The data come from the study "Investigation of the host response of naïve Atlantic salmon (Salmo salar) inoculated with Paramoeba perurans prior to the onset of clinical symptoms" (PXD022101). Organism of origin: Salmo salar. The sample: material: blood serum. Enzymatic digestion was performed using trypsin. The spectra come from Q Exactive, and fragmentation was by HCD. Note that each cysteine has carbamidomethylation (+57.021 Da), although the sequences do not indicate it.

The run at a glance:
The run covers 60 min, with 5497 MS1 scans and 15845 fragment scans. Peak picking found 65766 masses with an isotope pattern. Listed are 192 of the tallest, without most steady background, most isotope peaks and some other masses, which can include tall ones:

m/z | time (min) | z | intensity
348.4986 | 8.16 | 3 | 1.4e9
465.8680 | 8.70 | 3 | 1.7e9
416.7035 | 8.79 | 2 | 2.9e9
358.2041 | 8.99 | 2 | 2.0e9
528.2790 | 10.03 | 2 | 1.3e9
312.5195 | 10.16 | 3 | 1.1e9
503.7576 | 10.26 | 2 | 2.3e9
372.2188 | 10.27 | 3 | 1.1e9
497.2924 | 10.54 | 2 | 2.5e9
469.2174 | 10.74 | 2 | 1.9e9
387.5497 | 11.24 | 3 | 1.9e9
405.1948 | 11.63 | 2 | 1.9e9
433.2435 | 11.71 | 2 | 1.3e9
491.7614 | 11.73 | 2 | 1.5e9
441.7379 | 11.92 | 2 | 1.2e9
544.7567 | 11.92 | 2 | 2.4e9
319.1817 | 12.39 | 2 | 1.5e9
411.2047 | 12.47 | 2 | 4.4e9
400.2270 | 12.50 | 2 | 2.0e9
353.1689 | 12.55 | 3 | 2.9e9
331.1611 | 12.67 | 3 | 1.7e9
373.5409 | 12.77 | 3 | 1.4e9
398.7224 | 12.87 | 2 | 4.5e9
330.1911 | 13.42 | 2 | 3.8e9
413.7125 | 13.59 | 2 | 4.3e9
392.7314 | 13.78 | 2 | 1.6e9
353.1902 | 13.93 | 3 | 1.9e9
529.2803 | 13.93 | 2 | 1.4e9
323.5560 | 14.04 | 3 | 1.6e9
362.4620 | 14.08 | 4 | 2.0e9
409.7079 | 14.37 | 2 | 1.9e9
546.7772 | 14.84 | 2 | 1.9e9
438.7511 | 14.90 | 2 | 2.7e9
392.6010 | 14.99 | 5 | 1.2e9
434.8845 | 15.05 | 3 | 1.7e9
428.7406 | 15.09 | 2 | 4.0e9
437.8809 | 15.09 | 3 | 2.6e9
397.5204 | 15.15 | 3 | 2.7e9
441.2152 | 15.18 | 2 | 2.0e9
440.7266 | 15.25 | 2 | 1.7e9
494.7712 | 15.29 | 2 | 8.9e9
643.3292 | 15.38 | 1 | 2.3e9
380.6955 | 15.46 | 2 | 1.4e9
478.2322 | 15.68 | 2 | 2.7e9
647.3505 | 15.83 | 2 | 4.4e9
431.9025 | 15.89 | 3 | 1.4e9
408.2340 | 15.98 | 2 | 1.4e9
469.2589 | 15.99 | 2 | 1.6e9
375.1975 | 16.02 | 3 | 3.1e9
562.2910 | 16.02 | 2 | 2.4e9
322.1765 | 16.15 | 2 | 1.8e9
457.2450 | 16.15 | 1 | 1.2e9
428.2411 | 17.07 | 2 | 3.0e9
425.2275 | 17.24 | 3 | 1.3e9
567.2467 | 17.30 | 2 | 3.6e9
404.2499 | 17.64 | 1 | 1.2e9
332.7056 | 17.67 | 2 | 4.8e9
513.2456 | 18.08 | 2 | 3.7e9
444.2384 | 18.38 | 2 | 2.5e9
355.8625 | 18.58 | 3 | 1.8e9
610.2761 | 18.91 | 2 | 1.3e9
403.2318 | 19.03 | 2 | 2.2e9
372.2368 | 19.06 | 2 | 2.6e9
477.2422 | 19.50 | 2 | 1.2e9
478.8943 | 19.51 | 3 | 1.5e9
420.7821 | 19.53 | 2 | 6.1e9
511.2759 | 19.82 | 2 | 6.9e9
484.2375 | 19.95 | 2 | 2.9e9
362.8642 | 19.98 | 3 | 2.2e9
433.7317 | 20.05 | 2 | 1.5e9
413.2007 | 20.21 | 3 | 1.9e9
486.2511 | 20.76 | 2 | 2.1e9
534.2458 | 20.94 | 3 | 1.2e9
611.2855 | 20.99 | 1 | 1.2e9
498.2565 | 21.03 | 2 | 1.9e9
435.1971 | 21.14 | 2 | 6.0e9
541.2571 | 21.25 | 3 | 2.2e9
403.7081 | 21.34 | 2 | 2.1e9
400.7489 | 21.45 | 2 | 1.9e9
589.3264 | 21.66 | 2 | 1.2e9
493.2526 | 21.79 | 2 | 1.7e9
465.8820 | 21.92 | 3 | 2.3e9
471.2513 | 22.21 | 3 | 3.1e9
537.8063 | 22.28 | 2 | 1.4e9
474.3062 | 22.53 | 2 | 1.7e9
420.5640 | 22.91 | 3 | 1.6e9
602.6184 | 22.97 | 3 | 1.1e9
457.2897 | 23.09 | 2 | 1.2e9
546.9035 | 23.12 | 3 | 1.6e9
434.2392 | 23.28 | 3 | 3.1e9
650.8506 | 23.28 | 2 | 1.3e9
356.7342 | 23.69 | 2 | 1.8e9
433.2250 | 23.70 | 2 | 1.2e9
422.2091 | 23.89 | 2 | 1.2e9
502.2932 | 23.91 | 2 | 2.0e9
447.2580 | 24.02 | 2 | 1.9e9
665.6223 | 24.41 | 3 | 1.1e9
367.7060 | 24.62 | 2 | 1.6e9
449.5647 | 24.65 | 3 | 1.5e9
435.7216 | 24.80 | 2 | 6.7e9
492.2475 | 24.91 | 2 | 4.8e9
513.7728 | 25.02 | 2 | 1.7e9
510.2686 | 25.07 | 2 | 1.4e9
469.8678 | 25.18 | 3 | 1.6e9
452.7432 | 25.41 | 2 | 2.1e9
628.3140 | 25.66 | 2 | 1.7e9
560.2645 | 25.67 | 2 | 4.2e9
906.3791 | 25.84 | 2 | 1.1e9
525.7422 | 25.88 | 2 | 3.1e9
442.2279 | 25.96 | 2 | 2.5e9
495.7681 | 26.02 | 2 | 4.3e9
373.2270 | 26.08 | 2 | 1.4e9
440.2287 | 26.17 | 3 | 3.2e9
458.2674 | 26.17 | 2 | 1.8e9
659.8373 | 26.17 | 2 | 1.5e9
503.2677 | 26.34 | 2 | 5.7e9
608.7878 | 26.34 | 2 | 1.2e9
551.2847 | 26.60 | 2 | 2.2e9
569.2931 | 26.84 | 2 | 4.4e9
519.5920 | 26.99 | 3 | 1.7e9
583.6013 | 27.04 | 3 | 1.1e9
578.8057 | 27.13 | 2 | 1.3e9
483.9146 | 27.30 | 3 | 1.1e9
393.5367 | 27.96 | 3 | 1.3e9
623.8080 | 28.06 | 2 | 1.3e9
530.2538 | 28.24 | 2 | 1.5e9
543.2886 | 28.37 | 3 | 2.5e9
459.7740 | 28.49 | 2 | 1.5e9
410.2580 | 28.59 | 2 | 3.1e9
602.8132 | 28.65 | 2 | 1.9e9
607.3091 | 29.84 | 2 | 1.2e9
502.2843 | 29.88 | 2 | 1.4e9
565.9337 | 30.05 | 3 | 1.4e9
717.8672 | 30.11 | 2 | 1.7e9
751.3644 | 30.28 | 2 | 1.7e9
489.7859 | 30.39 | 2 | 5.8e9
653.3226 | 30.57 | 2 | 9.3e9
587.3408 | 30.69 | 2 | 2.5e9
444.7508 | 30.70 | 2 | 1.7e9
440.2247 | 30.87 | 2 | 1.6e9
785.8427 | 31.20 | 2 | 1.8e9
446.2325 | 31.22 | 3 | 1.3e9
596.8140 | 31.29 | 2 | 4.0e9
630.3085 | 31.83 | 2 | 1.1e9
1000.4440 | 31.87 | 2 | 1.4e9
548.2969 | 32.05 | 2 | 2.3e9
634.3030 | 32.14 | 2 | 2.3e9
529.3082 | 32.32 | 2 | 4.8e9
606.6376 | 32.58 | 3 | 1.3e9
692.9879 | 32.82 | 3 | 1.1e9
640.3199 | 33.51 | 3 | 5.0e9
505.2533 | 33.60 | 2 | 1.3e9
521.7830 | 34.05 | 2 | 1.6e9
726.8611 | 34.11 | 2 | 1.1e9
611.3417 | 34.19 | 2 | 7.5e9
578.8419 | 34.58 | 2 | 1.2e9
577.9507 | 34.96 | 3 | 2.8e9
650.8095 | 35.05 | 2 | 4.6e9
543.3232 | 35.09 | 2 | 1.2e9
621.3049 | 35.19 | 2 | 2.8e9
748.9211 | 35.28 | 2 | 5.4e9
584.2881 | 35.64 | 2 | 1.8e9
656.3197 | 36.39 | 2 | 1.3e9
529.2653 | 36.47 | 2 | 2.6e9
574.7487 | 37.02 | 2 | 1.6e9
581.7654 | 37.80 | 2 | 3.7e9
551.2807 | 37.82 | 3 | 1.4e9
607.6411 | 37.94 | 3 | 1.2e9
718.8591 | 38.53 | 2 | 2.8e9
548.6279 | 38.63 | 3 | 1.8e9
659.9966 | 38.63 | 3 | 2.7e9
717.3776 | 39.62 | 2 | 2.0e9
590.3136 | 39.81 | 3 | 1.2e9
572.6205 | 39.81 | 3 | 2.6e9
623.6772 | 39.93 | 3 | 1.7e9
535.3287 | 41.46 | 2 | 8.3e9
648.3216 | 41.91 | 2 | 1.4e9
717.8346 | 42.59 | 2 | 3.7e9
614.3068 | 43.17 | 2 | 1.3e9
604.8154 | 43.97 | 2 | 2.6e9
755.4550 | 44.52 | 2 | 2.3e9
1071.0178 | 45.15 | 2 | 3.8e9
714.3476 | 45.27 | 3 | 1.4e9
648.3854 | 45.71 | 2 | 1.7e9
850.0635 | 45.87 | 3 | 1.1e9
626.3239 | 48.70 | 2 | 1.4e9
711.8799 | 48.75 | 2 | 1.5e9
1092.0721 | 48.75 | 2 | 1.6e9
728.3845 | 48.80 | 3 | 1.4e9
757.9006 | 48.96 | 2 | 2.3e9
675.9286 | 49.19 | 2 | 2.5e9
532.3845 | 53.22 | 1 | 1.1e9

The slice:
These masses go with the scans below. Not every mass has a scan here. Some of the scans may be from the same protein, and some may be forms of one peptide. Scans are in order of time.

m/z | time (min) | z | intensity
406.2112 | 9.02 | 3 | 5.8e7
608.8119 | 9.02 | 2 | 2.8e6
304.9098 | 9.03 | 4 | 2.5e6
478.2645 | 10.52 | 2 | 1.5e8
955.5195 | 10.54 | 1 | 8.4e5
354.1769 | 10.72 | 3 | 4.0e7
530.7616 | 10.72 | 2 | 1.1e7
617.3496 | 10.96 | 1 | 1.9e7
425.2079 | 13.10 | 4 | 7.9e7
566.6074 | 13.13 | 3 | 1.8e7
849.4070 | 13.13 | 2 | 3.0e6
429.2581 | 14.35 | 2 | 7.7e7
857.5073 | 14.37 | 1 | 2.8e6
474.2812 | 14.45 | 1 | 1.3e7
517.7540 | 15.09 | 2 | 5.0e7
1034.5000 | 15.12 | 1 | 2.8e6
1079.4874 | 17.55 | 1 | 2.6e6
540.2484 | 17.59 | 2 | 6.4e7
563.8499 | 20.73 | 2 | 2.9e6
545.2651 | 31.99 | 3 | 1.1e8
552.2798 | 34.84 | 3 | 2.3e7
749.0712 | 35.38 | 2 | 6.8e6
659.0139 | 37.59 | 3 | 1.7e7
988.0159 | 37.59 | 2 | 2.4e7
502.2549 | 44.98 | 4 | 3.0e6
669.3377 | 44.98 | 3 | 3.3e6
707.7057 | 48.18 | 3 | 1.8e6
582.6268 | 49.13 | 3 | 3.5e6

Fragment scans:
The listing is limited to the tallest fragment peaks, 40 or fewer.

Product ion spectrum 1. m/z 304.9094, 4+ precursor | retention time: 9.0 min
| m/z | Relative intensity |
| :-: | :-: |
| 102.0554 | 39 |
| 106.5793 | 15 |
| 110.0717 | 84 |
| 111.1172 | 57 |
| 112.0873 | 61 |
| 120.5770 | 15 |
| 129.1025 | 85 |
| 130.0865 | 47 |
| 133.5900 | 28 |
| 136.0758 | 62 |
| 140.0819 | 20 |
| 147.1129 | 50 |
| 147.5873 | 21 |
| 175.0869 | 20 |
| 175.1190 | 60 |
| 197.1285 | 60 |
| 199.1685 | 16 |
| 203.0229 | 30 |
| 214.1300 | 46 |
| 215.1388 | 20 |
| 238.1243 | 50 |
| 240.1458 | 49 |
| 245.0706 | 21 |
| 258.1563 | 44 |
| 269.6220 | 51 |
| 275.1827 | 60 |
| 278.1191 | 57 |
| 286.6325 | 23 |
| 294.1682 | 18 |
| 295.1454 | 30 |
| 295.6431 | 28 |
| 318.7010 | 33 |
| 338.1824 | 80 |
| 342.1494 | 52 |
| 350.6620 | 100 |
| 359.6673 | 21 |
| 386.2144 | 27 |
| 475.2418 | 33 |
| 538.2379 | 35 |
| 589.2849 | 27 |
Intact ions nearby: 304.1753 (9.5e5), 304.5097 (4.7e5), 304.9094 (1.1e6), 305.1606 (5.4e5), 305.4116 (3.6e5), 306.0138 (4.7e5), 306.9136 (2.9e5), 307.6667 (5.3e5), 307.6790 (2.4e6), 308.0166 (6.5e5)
Suggested sequence: RTQLENHYR (0.99)
Matched peaks:
102.0554  imm(E)
110.0717  imm(H)
112.0873  imm(R-17)
120.5770  b2-18^2
136.0758  imm(Y)
175.1190  y1
238.1243  y3^2
240.1458  b2-18
258.1563  b2
286.6325  y4-17^2
295.1454  y4^2
338.1824  y2
350.6620  y5-18^2
359.6673  y5^2
386.2144  b3
475.2418  y3
589.2849  y4

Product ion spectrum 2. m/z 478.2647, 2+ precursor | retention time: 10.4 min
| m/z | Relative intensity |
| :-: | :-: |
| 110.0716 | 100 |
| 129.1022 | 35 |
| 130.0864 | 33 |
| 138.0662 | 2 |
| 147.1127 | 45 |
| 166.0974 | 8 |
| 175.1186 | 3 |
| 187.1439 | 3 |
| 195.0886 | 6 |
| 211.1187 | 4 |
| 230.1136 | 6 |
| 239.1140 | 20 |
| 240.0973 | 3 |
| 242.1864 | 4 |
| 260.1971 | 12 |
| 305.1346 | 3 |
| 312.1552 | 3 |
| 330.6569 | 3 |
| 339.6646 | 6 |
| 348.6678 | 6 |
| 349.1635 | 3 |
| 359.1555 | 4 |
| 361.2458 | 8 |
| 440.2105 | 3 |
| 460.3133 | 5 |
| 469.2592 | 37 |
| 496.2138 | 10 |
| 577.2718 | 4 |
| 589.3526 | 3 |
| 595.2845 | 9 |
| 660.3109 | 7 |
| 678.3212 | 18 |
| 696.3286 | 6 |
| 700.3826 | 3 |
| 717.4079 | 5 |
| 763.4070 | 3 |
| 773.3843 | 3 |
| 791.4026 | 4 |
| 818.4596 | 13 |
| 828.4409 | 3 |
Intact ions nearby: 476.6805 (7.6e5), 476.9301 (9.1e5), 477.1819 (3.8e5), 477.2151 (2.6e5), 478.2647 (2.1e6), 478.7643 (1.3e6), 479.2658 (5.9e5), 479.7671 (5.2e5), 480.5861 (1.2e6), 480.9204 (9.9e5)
Suggested sequence: HTQEVTLK (0.99)
Matched peaks:
110.0716  imm(H)
129.1022  y1-18
130.0864  y1-17
147.1127  y1
211.1187  a2
230.1136  int(TQ)
239.1140  b2
240.0973  b4-17^2
242.1864  y2-18
260.1971  y2
339.6646  b6-18^2
348.6678  b6^2
349.1635  b3-18
359.1555  int(TQE)
361.2458  y3
460.3133  y4
469.2592  precursor-18^2
496.2138  b4
577.2718  b5-18
589.3526  y5
595.2845  b5
678.3212  b6-18
696.3286  b6
700.3826  y6-17
717.4079  y6
791.4026  b7-18
818.4596  y7

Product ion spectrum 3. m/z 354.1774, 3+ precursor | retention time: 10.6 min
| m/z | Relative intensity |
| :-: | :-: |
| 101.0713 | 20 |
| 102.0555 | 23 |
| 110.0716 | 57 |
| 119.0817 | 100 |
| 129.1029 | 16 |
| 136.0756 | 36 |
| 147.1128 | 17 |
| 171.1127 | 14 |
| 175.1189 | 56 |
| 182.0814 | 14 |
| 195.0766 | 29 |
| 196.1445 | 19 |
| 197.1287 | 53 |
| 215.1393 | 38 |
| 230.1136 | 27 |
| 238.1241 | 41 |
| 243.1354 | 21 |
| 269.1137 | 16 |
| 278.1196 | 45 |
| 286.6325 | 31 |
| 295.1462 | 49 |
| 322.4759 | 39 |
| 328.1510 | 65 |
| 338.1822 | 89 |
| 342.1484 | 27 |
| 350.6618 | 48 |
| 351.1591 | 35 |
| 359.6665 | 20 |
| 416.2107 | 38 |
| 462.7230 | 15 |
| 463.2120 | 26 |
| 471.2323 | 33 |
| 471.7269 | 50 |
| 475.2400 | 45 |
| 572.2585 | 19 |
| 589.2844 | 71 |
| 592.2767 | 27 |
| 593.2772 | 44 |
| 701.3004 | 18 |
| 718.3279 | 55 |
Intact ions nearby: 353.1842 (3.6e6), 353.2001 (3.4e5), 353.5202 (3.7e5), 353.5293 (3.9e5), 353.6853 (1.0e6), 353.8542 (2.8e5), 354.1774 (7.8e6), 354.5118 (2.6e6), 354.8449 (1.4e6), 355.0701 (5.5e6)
Relative to scan 1, this peptide measures about 156.10 Da lighter. The peaks in common include that scan's y1, y2, y3, y3^2, y4, y4^2 and y5^2. Shifted by that mass: that scan's b3 to 230.1136 (b2 here).
Suggested sequence: TQLENHYR (0.99)
Matched peaks:
101.0713  imm(Q)
102.0555  imm(E)
110.0716  imm(H)
136.0756  imm(Y)
175.1189  y1
215.1393  int(LE-28)
230.1136  b2
238.1241  y3^2
243.1354  int(LE)
286.6325  y4-17^2
295.1462  y4^2
338.1822  y2
350.6618  y5-18^2
359.6665  y5^2
416.2107  y6^2
471.2323  y7-18^2
471.7269  y7-17^2
475.2400  y3
572.2585  y4-17
589.2844  y4
701.3004  y5-17
718.3279  y5

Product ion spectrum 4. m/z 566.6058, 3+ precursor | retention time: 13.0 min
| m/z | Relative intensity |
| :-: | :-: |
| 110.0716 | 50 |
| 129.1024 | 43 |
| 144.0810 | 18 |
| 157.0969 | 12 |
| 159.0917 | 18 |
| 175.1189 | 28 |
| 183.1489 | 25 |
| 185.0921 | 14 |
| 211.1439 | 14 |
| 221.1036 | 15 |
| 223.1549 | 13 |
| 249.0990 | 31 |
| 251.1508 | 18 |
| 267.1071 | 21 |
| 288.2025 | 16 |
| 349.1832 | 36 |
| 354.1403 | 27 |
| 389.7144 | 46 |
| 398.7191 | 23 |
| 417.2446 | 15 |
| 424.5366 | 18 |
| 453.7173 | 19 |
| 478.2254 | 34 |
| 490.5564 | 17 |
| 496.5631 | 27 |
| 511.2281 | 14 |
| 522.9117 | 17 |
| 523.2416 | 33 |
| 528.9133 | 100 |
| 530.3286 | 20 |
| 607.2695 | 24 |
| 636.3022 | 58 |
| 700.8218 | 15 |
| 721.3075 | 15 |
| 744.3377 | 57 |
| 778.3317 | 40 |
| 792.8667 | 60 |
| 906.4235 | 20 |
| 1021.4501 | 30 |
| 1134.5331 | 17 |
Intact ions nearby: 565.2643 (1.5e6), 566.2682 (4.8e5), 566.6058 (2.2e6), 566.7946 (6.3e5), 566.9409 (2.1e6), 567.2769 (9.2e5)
Suggested sequence: LPSEHLDKGNEESSR (0.99)
Matched peaks:
110.0716  imm(H)
157.0969  int(PS-28)
175.1189  y1
183.1489  a2
185.0921  int(PS)
211.1439  b2
223.1549  int(HL-28)
249.0990  int(EH-18)
251.1508  int(HL)
267.1071  int(EH)
349.1832  y3
354.1403  int(SEH)
453.7173  y8^2
478.2254  y4
496.5631  y13^3
511.2281  y9^2
528.9133  y14^3
607.2695  y5
636.3022  y11^2
700.8218  y12^2
721.3075  y6
744.3377  y13^2
778.3317  y7
792.8667  y14^2
906.4235  y8
1021.4501  y9
1134.5331  y10

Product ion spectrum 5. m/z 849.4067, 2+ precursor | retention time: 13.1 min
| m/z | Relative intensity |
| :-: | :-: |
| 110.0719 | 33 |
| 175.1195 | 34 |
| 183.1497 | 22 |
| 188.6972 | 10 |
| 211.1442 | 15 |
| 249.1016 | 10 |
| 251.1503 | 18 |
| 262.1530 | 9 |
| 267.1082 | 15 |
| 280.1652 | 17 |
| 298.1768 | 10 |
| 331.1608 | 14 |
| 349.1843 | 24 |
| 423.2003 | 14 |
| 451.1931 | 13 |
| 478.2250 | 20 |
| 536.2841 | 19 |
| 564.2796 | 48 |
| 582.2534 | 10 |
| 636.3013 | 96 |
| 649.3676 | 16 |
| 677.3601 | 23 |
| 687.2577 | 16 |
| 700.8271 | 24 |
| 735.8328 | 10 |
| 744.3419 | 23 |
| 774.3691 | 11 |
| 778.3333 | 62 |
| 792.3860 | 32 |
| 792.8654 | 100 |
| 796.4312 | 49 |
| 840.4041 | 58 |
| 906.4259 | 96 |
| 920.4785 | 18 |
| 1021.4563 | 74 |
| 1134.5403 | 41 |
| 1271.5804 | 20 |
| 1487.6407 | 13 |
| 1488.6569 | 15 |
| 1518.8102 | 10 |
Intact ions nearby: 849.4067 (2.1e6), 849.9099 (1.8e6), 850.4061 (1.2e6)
Same neutral mass as scan 4, in a different charge state and at about the same time. Recurring here: scan 4's y7, y8, y9, y10, y11^2, y12^2, y13^2 and y14^2.
Suggested sequence: LPSEHLDKGNEESSR (0.99)
Matched peaks:
110.0719  imm(H)
175.1195  y1
183.1497  a2
211.1442  b2
251.1503  int(HL)
262.1530  y2
267.1082  int(EH)
280.1652  b3-18
298.1768  b3
349.1843  y3
451.1931  int(PSEH)
478.2250  y4
536.2841  a5
564.2796  b5
636.3013  y11^2
649.3676  a6
677.3601  b6
700.8271  y12^2
735.8328  y13-17^2
744.3419  y13^2
774.3691  b7-18
778.3333  y7
792.3860  b7
792.8654  y14^2
840.4041  precursor-18^2
906.4259  y8
920.4785  b8
1021.4563  y9
1134.5403  y10
1271.5804  y11

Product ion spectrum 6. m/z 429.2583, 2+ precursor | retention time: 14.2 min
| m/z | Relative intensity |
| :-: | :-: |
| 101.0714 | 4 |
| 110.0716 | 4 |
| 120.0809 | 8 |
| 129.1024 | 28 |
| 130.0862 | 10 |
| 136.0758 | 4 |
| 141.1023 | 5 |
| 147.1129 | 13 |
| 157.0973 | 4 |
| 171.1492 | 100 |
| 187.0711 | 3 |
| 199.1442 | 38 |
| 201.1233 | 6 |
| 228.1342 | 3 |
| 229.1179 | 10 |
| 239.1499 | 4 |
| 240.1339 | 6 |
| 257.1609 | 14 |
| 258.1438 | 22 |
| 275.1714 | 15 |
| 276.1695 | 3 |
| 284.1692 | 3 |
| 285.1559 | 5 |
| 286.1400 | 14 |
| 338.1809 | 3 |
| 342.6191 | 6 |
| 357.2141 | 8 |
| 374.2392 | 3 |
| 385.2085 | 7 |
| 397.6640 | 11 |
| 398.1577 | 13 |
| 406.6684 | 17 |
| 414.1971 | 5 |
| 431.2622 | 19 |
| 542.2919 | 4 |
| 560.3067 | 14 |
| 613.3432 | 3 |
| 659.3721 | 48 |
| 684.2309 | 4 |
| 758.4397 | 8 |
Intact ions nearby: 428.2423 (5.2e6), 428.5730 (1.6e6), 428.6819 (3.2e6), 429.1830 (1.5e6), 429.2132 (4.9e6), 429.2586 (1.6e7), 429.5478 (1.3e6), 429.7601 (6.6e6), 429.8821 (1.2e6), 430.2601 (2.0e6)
Suggested sequence: VVVEGVQK (0.99)
Matched peaks:
101.0714  imm(Q)
129.1024  y1-18
130.0862  y1-17
147.1129  y1
157.0973  int(GV)
171.1492  a2
187.0711  int(EG)
199.1442  b2
201.1233  int(VE-28)
228.1342  int(VQ)
229.1179  int(VE)
257.1609  y2-18
258.1438  y2-17
275.1714  y2
285.1559  int(GVQ)
286.1400  int(VEG)
357.2141  y3-17
374.2392  y3
385.2085  int(VVEG)
414.1971  int(EGVQ)
431.2622  y4
542.2919  y5-18
560.3067  y5
659.3721  y6
758.4397  y7

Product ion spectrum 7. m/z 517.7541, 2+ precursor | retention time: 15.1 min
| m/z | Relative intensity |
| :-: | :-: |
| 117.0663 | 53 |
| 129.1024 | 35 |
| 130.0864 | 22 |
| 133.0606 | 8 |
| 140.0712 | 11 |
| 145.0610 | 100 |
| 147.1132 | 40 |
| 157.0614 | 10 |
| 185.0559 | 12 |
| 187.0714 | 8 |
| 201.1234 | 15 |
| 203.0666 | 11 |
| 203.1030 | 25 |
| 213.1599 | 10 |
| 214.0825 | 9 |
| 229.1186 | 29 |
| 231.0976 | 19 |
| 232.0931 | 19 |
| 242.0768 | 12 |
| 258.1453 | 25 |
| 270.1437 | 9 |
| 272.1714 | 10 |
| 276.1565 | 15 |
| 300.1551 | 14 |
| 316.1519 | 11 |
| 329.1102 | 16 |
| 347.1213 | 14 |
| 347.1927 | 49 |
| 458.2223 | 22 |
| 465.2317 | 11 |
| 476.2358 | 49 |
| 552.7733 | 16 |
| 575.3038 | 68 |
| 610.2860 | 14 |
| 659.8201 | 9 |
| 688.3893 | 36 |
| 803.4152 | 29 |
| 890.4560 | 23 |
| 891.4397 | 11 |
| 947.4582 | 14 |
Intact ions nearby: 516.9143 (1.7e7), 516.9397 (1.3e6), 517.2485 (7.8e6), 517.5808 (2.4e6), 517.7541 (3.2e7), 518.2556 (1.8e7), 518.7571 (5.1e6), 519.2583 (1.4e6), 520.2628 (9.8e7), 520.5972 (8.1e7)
Suggested sequence: SGSDLVEAEK (0.99)
Matched peaks:
117.0663  a2
129.1024  y1-18
130.0864  y1-17
145.0610  b2
147.1132  y1
185.0559  int(SD-18)
201.1234  int(DL-28)
203.0666  int(SD)
213.1599  int(LV)
214.0825  b3-18
229.1186  int(DL)
232.0931  b3
258.1453  y2-18
276.1565  y2
300.1551  int(VEA)
316.1519  int(SDL)
329.1102  b4-18
347.1213  b4
347.1927  y3
458.2223  y4-18
465.2317  y9-18^2
476.2358  y4
575.3038  y5
688.3893  y6
803.4152  y7
890.4560  y8

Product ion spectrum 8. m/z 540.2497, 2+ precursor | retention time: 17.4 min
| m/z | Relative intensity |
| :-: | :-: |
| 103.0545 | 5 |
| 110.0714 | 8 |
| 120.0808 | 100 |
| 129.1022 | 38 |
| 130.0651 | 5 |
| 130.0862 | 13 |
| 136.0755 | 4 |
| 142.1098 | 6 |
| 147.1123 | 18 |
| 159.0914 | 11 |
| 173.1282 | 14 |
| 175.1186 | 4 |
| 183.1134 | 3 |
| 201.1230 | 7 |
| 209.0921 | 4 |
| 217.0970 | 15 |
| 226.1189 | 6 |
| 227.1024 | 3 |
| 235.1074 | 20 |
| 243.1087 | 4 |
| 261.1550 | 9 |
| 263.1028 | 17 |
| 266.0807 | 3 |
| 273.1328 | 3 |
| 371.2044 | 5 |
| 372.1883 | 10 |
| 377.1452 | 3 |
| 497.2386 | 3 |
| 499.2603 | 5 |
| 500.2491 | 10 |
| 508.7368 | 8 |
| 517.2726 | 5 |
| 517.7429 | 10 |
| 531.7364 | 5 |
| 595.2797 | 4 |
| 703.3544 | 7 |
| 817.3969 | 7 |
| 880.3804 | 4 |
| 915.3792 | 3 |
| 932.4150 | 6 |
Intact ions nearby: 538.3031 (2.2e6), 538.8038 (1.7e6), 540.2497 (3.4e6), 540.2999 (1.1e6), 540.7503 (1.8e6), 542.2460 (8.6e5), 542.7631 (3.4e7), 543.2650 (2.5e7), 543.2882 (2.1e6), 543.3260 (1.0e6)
Suggested sequence: FDNWQQNK (0.99)
Matched peaks:
120.0808  imm(F)
129.1022  y1-18
130.0862  y1-17
147.1123  y1
159.0914  imm(W)
235.1074  a2
243.1087  int(QN)
261.1550  y2
263.1028  b2
371.2044  y3-18
372.1883  y3-17
377.1452  b3
499.2603  y4-18
500.2491  y4-17
517.2726  y4
531.7364  precursor-17^2
703.3544  y5
817.3969  y6
915.3792  b7-18
932.4150  y7

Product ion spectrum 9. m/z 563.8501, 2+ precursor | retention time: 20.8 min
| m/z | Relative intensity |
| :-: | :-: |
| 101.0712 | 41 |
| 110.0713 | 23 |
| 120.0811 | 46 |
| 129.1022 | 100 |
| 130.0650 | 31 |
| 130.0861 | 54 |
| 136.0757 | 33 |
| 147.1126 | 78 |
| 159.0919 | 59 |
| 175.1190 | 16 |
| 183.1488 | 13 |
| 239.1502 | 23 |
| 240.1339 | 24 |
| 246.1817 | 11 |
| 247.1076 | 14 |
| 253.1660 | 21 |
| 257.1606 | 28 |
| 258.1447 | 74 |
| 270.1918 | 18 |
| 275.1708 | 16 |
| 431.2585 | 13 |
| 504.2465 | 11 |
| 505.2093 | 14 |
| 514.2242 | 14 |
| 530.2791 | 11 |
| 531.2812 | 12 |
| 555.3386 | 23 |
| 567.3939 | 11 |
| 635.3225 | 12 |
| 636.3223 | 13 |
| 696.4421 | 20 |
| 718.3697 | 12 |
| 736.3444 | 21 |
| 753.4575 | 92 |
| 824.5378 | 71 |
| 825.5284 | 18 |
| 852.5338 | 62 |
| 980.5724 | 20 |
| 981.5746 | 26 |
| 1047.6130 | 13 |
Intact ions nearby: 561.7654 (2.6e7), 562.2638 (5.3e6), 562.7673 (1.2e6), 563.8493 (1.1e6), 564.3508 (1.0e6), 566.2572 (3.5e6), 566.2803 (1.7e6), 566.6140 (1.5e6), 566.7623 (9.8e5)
Compared with scan 6, this peptide measures about 269.18 Da heavier. The peaks in common include that scan's y1, y2 and y4.
Suggested sequence: LRVVVEGVQK (0.99)
Matched peaks:
101.0712  imm(Q)
129.1022  y1-18
130.0861  y1-17
147.1126  y1
253.1660  b2-17
257.1606  y2-18
258.1447  y2-17
270.1918  b2
275.1708  y2
431.2585  y4
555.3386  precursor-17^2
567.3939  b5
696.4421  b6
753.4575  b7
824.5378  a8
852.5338  b8
980.5724  b9

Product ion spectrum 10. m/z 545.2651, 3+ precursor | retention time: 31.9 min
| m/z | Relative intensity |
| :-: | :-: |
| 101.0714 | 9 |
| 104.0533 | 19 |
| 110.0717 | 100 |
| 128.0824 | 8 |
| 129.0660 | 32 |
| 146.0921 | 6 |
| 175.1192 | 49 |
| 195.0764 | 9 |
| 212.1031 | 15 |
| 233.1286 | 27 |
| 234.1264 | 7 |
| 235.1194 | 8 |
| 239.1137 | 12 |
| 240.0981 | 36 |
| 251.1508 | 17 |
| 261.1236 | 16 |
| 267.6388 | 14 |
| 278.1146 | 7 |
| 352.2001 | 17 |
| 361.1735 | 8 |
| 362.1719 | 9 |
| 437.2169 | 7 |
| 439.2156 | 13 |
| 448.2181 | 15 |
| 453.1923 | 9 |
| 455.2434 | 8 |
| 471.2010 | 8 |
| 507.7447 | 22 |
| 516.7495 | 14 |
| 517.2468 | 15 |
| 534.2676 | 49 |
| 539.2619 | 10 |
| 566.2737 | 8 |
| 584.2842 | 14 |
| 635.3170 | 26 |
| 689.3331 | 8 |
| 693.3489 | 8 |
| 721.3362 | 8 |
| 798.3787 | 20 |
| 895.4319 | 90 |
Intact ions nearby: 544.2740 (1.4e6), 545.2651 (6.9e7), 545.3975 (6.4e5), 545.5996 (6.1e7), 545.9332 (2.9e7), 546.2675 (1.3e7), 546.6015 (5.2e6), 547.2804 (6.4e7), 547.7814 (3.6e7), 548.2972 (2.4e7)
Suggested sequence: QQMTLHPYTPFDR (0.99)
Matched peaks:
101.0714  a1
104.0533  imm(M)
110.0717  imm(H)
175.1192  y1
233.1286  int(PY-28)
235.1194  int(HP)
239.1137  b2-18
240.0981  b2-17
251.1508  int(LH)
261.1236  int(PY)
267.6388  y4^2
352.2001  int(TLH)
361.1735  b6-18^2
362.1719  int(PYT)
437.2169  y3
439.2156  y7-18^2
448.2181  y7^2
471.2010  b4-18
507.7447  y8-18^2
516.7495  y8^2
517.2468  y4-17
534.2676  y4
539.2619  precursor-18^3
584.2842  b5-18
635.3170  y5
689.3331  y11^2
798.3787  y6
895.4319  y7

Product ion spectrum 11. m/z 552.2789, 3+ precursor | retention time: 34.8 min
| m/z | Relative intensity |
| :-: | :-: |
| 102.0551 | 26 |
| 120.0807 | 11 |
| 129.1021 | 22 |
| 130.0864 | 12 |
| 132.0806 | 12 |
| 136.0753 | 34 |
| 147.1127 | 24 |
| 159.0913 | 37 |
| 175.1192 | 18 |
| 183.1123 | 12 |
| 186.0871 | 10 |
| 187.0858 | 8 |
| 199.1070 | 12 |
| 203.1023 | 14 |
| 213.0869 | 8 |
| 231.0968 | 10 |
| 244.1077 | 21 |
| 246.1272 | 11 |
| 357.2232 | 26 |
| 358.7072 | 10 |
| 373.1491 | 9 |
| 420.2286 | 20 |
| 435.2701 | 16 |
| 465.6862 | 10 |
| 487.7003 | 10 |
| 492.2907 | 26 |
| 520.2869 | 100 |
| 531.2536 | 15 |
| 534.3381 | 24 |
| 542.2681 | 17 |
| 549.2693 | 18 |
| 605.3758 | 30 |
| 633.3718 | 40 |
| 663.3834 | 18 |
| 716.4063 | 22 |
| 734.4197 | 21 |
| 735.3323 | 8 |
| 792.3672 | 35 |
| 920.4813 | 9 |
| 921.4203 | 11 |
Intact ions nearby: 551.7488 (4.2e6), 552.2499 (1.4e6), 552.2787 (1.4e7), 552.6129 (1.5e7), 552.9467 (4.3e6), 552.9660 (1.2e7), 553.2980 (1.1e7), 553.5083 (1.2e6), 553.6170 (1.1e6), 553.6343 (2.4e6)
Suggested sequence: RSLYITEGWECIK (0.99)
Matched peaks:
102.0551  imm(E)
129.1021  y1-18
130.0864  y1-17
136.0753  imm(Y)
147.1127  y1
159.0913  imm(W)
203.1023  int(TE-28)
213.0869  int(TE-18)
231.0968  int(TE)
244.1077  int(GW)
357.2232  b3
358.7072  b6-18^2
373.1491  int(EGW)
420.2286  y3
492.2907  a4
520.2869  b4
531.2536  y4-18
549.2693  y4
605.3758  a5
633.3718  b5
716.4063  b6-18
734.4197  b6
792.3672  y6
920.4813  b8
921.4203  y7
Looks chimeric with: YIHGAPVANAEVFLR/3 at m/z 552.97, with y1 175.1192, y3 435.2701, y4 534.3381, b5 542.2681, y5 663.3834

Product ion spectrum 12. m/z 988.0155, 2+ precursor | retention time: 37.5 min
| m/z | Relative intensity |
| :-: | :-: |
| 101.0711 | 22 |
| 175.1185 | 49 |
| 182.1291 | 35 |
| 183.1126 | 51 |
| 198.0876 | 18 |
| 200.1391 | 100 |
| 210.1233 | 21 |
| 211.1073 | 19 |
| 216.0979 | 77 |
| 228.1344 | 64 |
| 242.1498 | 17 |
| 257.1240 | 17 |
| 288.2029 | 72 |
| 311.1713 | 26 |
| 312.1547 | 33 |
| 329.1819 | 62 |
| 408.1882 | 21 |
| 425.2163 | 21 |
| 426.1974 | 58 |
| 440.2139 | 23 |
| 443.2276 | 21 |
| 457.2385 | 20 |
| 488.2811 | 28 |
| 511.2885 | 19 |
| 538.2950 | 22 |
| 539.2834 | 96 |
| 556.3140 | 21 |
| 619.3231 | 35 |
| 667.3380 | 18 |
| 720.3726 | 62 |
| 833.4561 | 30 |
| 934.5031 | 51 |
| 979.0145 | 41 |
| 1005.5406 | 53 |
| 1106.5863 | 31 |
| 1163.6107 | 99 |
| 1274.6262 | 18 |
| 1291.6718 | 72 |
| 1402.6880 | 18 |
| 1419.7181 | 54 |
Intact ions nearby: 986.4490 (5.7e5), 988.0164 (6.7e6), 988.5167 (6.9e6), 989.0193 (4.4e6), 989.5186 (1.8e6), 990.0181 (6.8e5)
Suggested sequence: QVTNLQQGTATLTMAEIR (0.99)
Matched peaks:
101.0711  a1
175.1185  y1
198.0876  int(TN-18)
200.1391  a2
210.1233  b2-18
211.1073  b2-17
216.0979  int(TN)
228.1344  b2
242.1498  int(LQ)
257.1240  int(QQ)
288.2029  y2
311.1713  b3-18
312.1547  b3-17
329.1819  b3
425.2163  b4-18
426.1974  b4-17
443.2276  b4
457.2385  int(TNLQ)
488.2811  y4
538.2950  b5-18
539.2834  b5-17
556.3140  b5
619.3231  y5
667.3380  b6-17
720.3726  y6
833.4561  y7
934.5031  y8
979.0145  precursor-18^2
1005.5406  y9
1106.5863  y10
1163.6107  y11
1291.6718  y12
1402.6880  y13-17
1419.7181  y13

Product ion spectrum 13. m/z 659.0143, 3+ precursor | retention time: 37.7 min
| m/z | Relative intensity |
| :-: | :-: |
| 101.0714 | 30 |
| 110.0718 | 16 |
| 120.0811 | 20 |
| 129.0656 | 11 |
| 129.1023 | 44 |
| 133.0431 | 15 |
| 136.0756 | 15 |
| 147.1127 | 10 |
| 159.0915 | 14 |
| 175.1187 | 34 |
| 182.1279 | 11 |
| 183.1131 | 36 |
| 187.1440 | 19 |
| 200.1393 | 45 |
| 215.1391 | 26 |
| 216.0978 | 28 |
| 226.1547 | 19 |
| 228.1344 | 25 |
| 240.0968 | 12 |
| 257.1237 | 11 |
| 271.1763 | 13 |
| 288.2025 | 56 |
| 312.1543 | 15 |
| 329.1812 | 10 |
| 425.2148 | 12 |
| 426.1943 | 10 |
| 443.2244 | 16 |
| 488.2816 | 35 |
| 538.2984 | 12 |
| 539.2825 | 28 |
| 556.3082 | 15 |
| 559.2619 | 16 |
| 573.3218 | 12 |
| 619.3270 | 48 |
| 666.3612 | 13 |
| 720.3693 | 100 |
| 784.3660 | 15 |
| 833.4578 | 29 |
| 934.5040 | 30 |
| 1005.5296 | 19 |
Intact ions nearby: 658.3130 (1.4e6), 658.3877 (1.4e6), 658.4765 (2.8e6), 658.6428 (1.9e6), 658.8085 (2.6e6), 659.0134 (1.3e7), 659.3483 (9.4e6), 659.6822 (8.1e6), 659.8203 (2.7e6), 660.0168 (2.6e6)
The same neutral mass as scan 12, in a different charge state and at about the same time. The peaks in common include scan 12's y1, y2, y4, y5, y6, y7, y8 and y9.
Suggested sequence: QVTNLQQGTATLTMAEIR (0.99)
Matched peaks:
101.0714  a1
175.1187  y1
187.1440  int(TL-28)
200.1393  a2
215.1391  int(TL)
216.0978  int(TN)
228.1344  b2
257.1237  int(QQ)
271.1763  y2-17
288.2025  y2
312.1543  b3-17
329.1812  b3
425.2148  b4-18
426.1943  b4-17
443.2244  b4
488.2816  y4
538.2984  b5-18
539.2825  b5-17
556.3082  b5
619.3270  y5
666.3612  b6-18
720.3693  y6
833.4578  y7
934.5040  y8
1005.5296  y9

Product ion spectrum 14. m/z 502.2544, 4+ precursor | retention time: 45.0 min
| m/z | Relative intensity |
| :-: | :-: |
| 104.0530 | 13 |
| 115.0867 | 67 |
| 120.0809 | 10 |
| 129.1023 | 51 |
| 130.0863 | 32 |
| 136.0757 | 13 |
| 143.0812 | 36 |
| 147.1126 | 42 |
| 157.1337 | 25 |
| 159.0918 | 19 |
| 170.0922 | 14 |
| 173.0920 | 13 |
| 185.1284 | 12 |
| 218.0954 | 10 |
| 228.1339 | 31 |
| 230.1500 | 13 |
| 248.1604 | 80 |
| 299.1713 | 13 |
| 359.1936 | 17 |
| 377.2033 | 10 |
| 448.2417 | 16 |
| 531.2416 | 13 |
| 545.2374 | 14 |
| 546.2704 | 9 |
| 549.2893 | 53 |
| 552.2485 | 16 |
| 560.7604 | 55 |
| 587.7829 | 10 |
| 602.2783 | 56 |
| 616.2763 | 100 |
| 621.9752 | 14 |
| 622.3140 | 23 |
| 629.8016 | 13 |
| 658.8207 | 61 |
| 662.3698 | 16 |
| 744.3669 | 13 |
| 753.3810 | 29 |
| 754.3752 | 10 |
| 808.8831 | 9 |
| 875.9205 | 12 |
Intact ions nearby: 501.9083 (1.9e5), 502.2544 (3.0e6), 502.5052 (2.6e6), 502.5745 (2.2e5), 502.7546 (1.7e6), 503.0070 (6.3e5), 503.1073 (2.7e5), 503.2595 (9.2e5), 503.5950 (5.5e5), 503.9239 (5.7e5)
Suggested sequence: AAINMPAELGPQIITAETK plus a calcium ion in place of two protons (+37.947 Da), site not determined (0.90)
Matched peaks:
104.0530  imm(M)
115.0867  a2
129.1023  y1-18
130.0863  y1-17
143.0812  b2
147.1126  y1
157.1337  int(AI-28)
173.0920  int(TA)
185.1284  int(AI)
228.1339  int(IN)
230.1500  y2-18
248.1604  y2
299.1713  int(AIN)
359.1936  y3-18
377.2033  y3
448.2417  y4
549.2893  y5
662.3698  y6
744.3669  y14-18^2
753.3810  y14^2
875.9205  y16^2

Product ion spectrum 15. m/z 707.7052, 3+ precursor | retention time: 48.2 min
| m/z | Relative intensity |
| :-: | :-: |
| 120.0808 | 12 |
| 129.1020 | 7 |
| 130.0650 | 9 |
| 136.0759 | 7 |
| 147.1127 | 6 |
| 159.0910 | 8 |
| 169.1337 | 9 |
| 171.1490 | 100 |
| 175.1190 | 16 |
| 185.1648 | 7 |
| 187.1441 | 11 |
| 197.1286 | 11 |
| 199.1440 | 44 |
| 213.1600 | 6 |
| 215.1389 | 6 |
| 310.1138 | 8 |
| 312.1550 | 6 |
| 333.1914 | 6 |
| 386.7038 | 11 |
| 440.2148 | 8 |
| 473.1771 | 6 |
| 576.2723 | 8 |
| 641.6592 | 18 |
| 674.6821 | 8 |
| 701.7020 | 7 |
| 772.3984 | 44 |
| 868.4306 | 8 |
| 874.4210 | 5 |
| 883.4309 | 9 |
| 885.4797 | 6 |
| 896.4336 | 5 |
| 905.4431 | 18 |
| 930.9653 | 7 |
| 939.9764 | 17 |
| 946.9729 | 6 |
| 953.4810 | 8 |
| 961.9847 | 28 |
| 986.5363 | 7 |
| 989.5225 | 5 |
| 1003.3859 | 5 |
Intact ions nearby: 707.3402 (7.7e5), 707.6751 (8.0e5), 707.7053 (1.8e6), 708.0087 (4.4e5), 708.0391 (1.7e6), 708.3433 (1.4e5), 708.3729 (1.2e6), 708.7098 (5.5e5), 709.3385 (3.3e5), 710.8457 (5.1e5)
Suggested sequence: no confident match

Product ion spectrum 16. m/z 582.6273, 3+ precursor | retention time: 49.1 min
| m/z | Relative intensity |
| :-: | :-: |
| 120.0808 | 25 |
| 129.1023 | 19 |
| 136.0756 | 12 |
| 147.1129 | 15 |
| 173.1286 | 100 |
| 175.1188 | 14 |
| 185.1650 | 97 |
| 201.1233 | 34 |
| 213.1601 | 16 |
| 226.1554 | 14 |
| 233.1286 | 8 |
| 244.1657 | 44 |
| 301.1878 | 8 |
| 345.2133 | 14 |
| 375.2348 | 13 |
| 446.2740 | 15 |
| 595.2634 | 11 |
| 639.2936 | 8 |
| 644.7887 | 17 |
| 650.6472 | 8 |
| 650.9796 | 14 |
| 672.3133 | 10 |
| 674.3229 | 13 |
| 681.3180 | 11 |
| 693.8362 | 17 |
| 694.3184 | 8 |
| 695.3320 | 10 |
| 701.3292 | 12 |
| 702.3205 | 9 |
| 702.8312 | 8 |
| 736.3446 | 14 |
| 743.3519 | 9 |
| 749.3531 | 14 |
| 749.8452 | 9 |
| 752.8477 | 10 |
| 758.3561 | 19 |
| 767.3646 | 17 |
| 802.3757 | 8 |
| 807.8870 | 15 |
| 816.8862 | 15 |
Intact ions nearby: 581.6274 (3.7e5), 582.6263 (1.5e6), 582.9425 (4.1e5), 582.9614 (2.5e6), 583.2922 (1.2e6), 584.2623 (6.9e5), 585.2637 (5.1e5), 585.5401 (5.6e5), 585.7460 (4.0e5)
Suggested sequence: IVESPYVLSFIDTPK with a calcium ion in place of two protons (+37.947 Da); the site is not settled (0.40)
Matched peaks:
120.0808  imm(F)
129.1023  y1-18
136.0756  imm(Y)
147.1129  y1
173.1286  int(LS-28)
185.1650  a2
201.1233  int(LS)
213.1601  b2
226.1554  y2-18
244.1657  y2
345.2133  y3
693.8362  y12-18^2
758.3561  y13-18^2
767.3646  y13^2
807.8870  y14-18^2

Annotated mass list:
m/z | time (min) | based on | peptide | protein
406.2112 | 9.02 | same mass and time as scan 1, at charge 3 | RTQLENHYR | Venom factor isoform X1 (A0ABM3DZ83)
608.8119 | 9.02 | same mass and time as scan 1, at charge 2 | RTQLENHYR | Venom factor isoform X1 (A0ABM3DZ83)
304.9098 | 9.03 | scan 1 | RTQLENHYR | Venom factor isoform X1 (A0ABM3DZ83)
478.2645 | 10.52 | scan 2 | HTQEVTLK | Venom factor isoform X1 (A0ABM3DZ83)
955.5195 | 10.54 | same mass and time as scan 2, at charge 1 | HTQEVTLK | Venom factor isoform X1 (A0ABM3DZ83)
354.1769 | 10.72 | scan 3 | TQLENHYR | Venom factor isoform X1 (A0ABM3DZ83)
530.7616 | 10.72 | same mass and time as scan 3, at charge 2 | TQLENHYR | Venom factor isoform X1 (A0ABM3DZ83)
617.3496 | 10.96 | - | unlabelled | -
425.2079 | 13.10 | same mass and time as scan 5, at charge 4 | LPSEHLDKGNEESSR | Venom factor isoform X1 (A0ABM3DZ83)
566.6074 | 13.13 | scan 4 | LPSEHLDKGNEESSR | Venom factor isoform X1 (A0ABM3DZ83)
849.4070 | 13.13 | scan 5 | LPSEHLDKGNEESSR | Venom factor isoform X1 (A0ABM3DZ83)
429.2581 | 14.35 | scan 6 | VVVEGVQK | Venom factor isoform X1 (A0ABM3DZ83)
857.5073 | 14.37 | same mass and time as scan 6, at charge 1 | VVVEGVQK | Venom factor isoform X1 (A0ABM3DZ83)
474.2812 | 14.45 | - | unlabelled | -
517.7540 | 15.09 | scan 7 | SGSDLVEAEK | Venom factor isoform X1 (A0ABM3DZ83)
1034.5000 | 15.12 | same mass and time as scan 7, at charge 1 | SGSDLVEAEK | Venom factor isoform X1 (A0ABM3DZ83)
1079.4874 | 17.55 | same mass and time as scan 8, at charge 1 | FDNWQQNK | Venom factor isoform X1 (A0ABM3DZ83)
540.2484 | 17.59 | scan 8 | FDNWQQNK | Venom factor isoform X1 (A0ABM3DZ83)
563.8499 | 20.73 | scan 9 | LRVVVEGVQK | Venom factor isoform X1 (A0ABM3DZ83)
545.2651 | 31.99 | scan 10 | QQMTLHPYTPFDR | Venom factor isoform X1 (A0ABM3DZ83)
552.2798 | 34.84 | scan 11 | RSLYITEGWECIK | Venom factor isoform X1 (A0ABM3DZ83)
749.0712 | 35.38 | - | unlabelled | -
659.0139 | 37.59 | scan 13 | QVTNLQQGTATLTMAEIR | Venom factor isoform X1 (A0ABM3DZ83)
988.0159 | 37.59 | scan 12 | QVTNLQQGTATLTMAEIR | Venom factor isoform X1 (A0ABM3DZ83)
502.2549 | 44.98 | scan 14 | AAINMPAELGPQIITAETK plus a calcium ion in place of two protons (+37.947 Da), site not determined | Venom factor isoform X1 (A0ABM3DZ83)
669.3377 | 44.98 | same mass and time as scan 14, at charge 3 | AAINMPAELGPQIITAETK, carrying a calcium ion in place of two protons (+37.947 Da) at an undetermined site | Venom factor isoform X1 (A0ABM3DZ83)
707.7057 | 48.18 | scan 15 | unlabelled | -
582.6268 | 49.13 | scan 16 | IVESPYVLSFIDTPK plus a calcium ion in place of two protons (+37.947 Da), site not determined (only a guess) | Venom factor isoform X1 (A0ABM3DZ83), if the peptide is right

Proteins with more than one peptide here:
- Scans 1, 2, 3, 4, 5, 6, 7, 8, 9, 10, 11, 12, 13 and 14: 12 peptides of Venom factor isoform X1 (LOC106592053, A0ABM3DZ83). These scans cover residues 132-146, 254-261, 332-349, 373-382, 446-464, 476-488, 715-723, 747-759, 984-991 and 1031-1040 of its 1774 residues. Scan 16 may belong here too.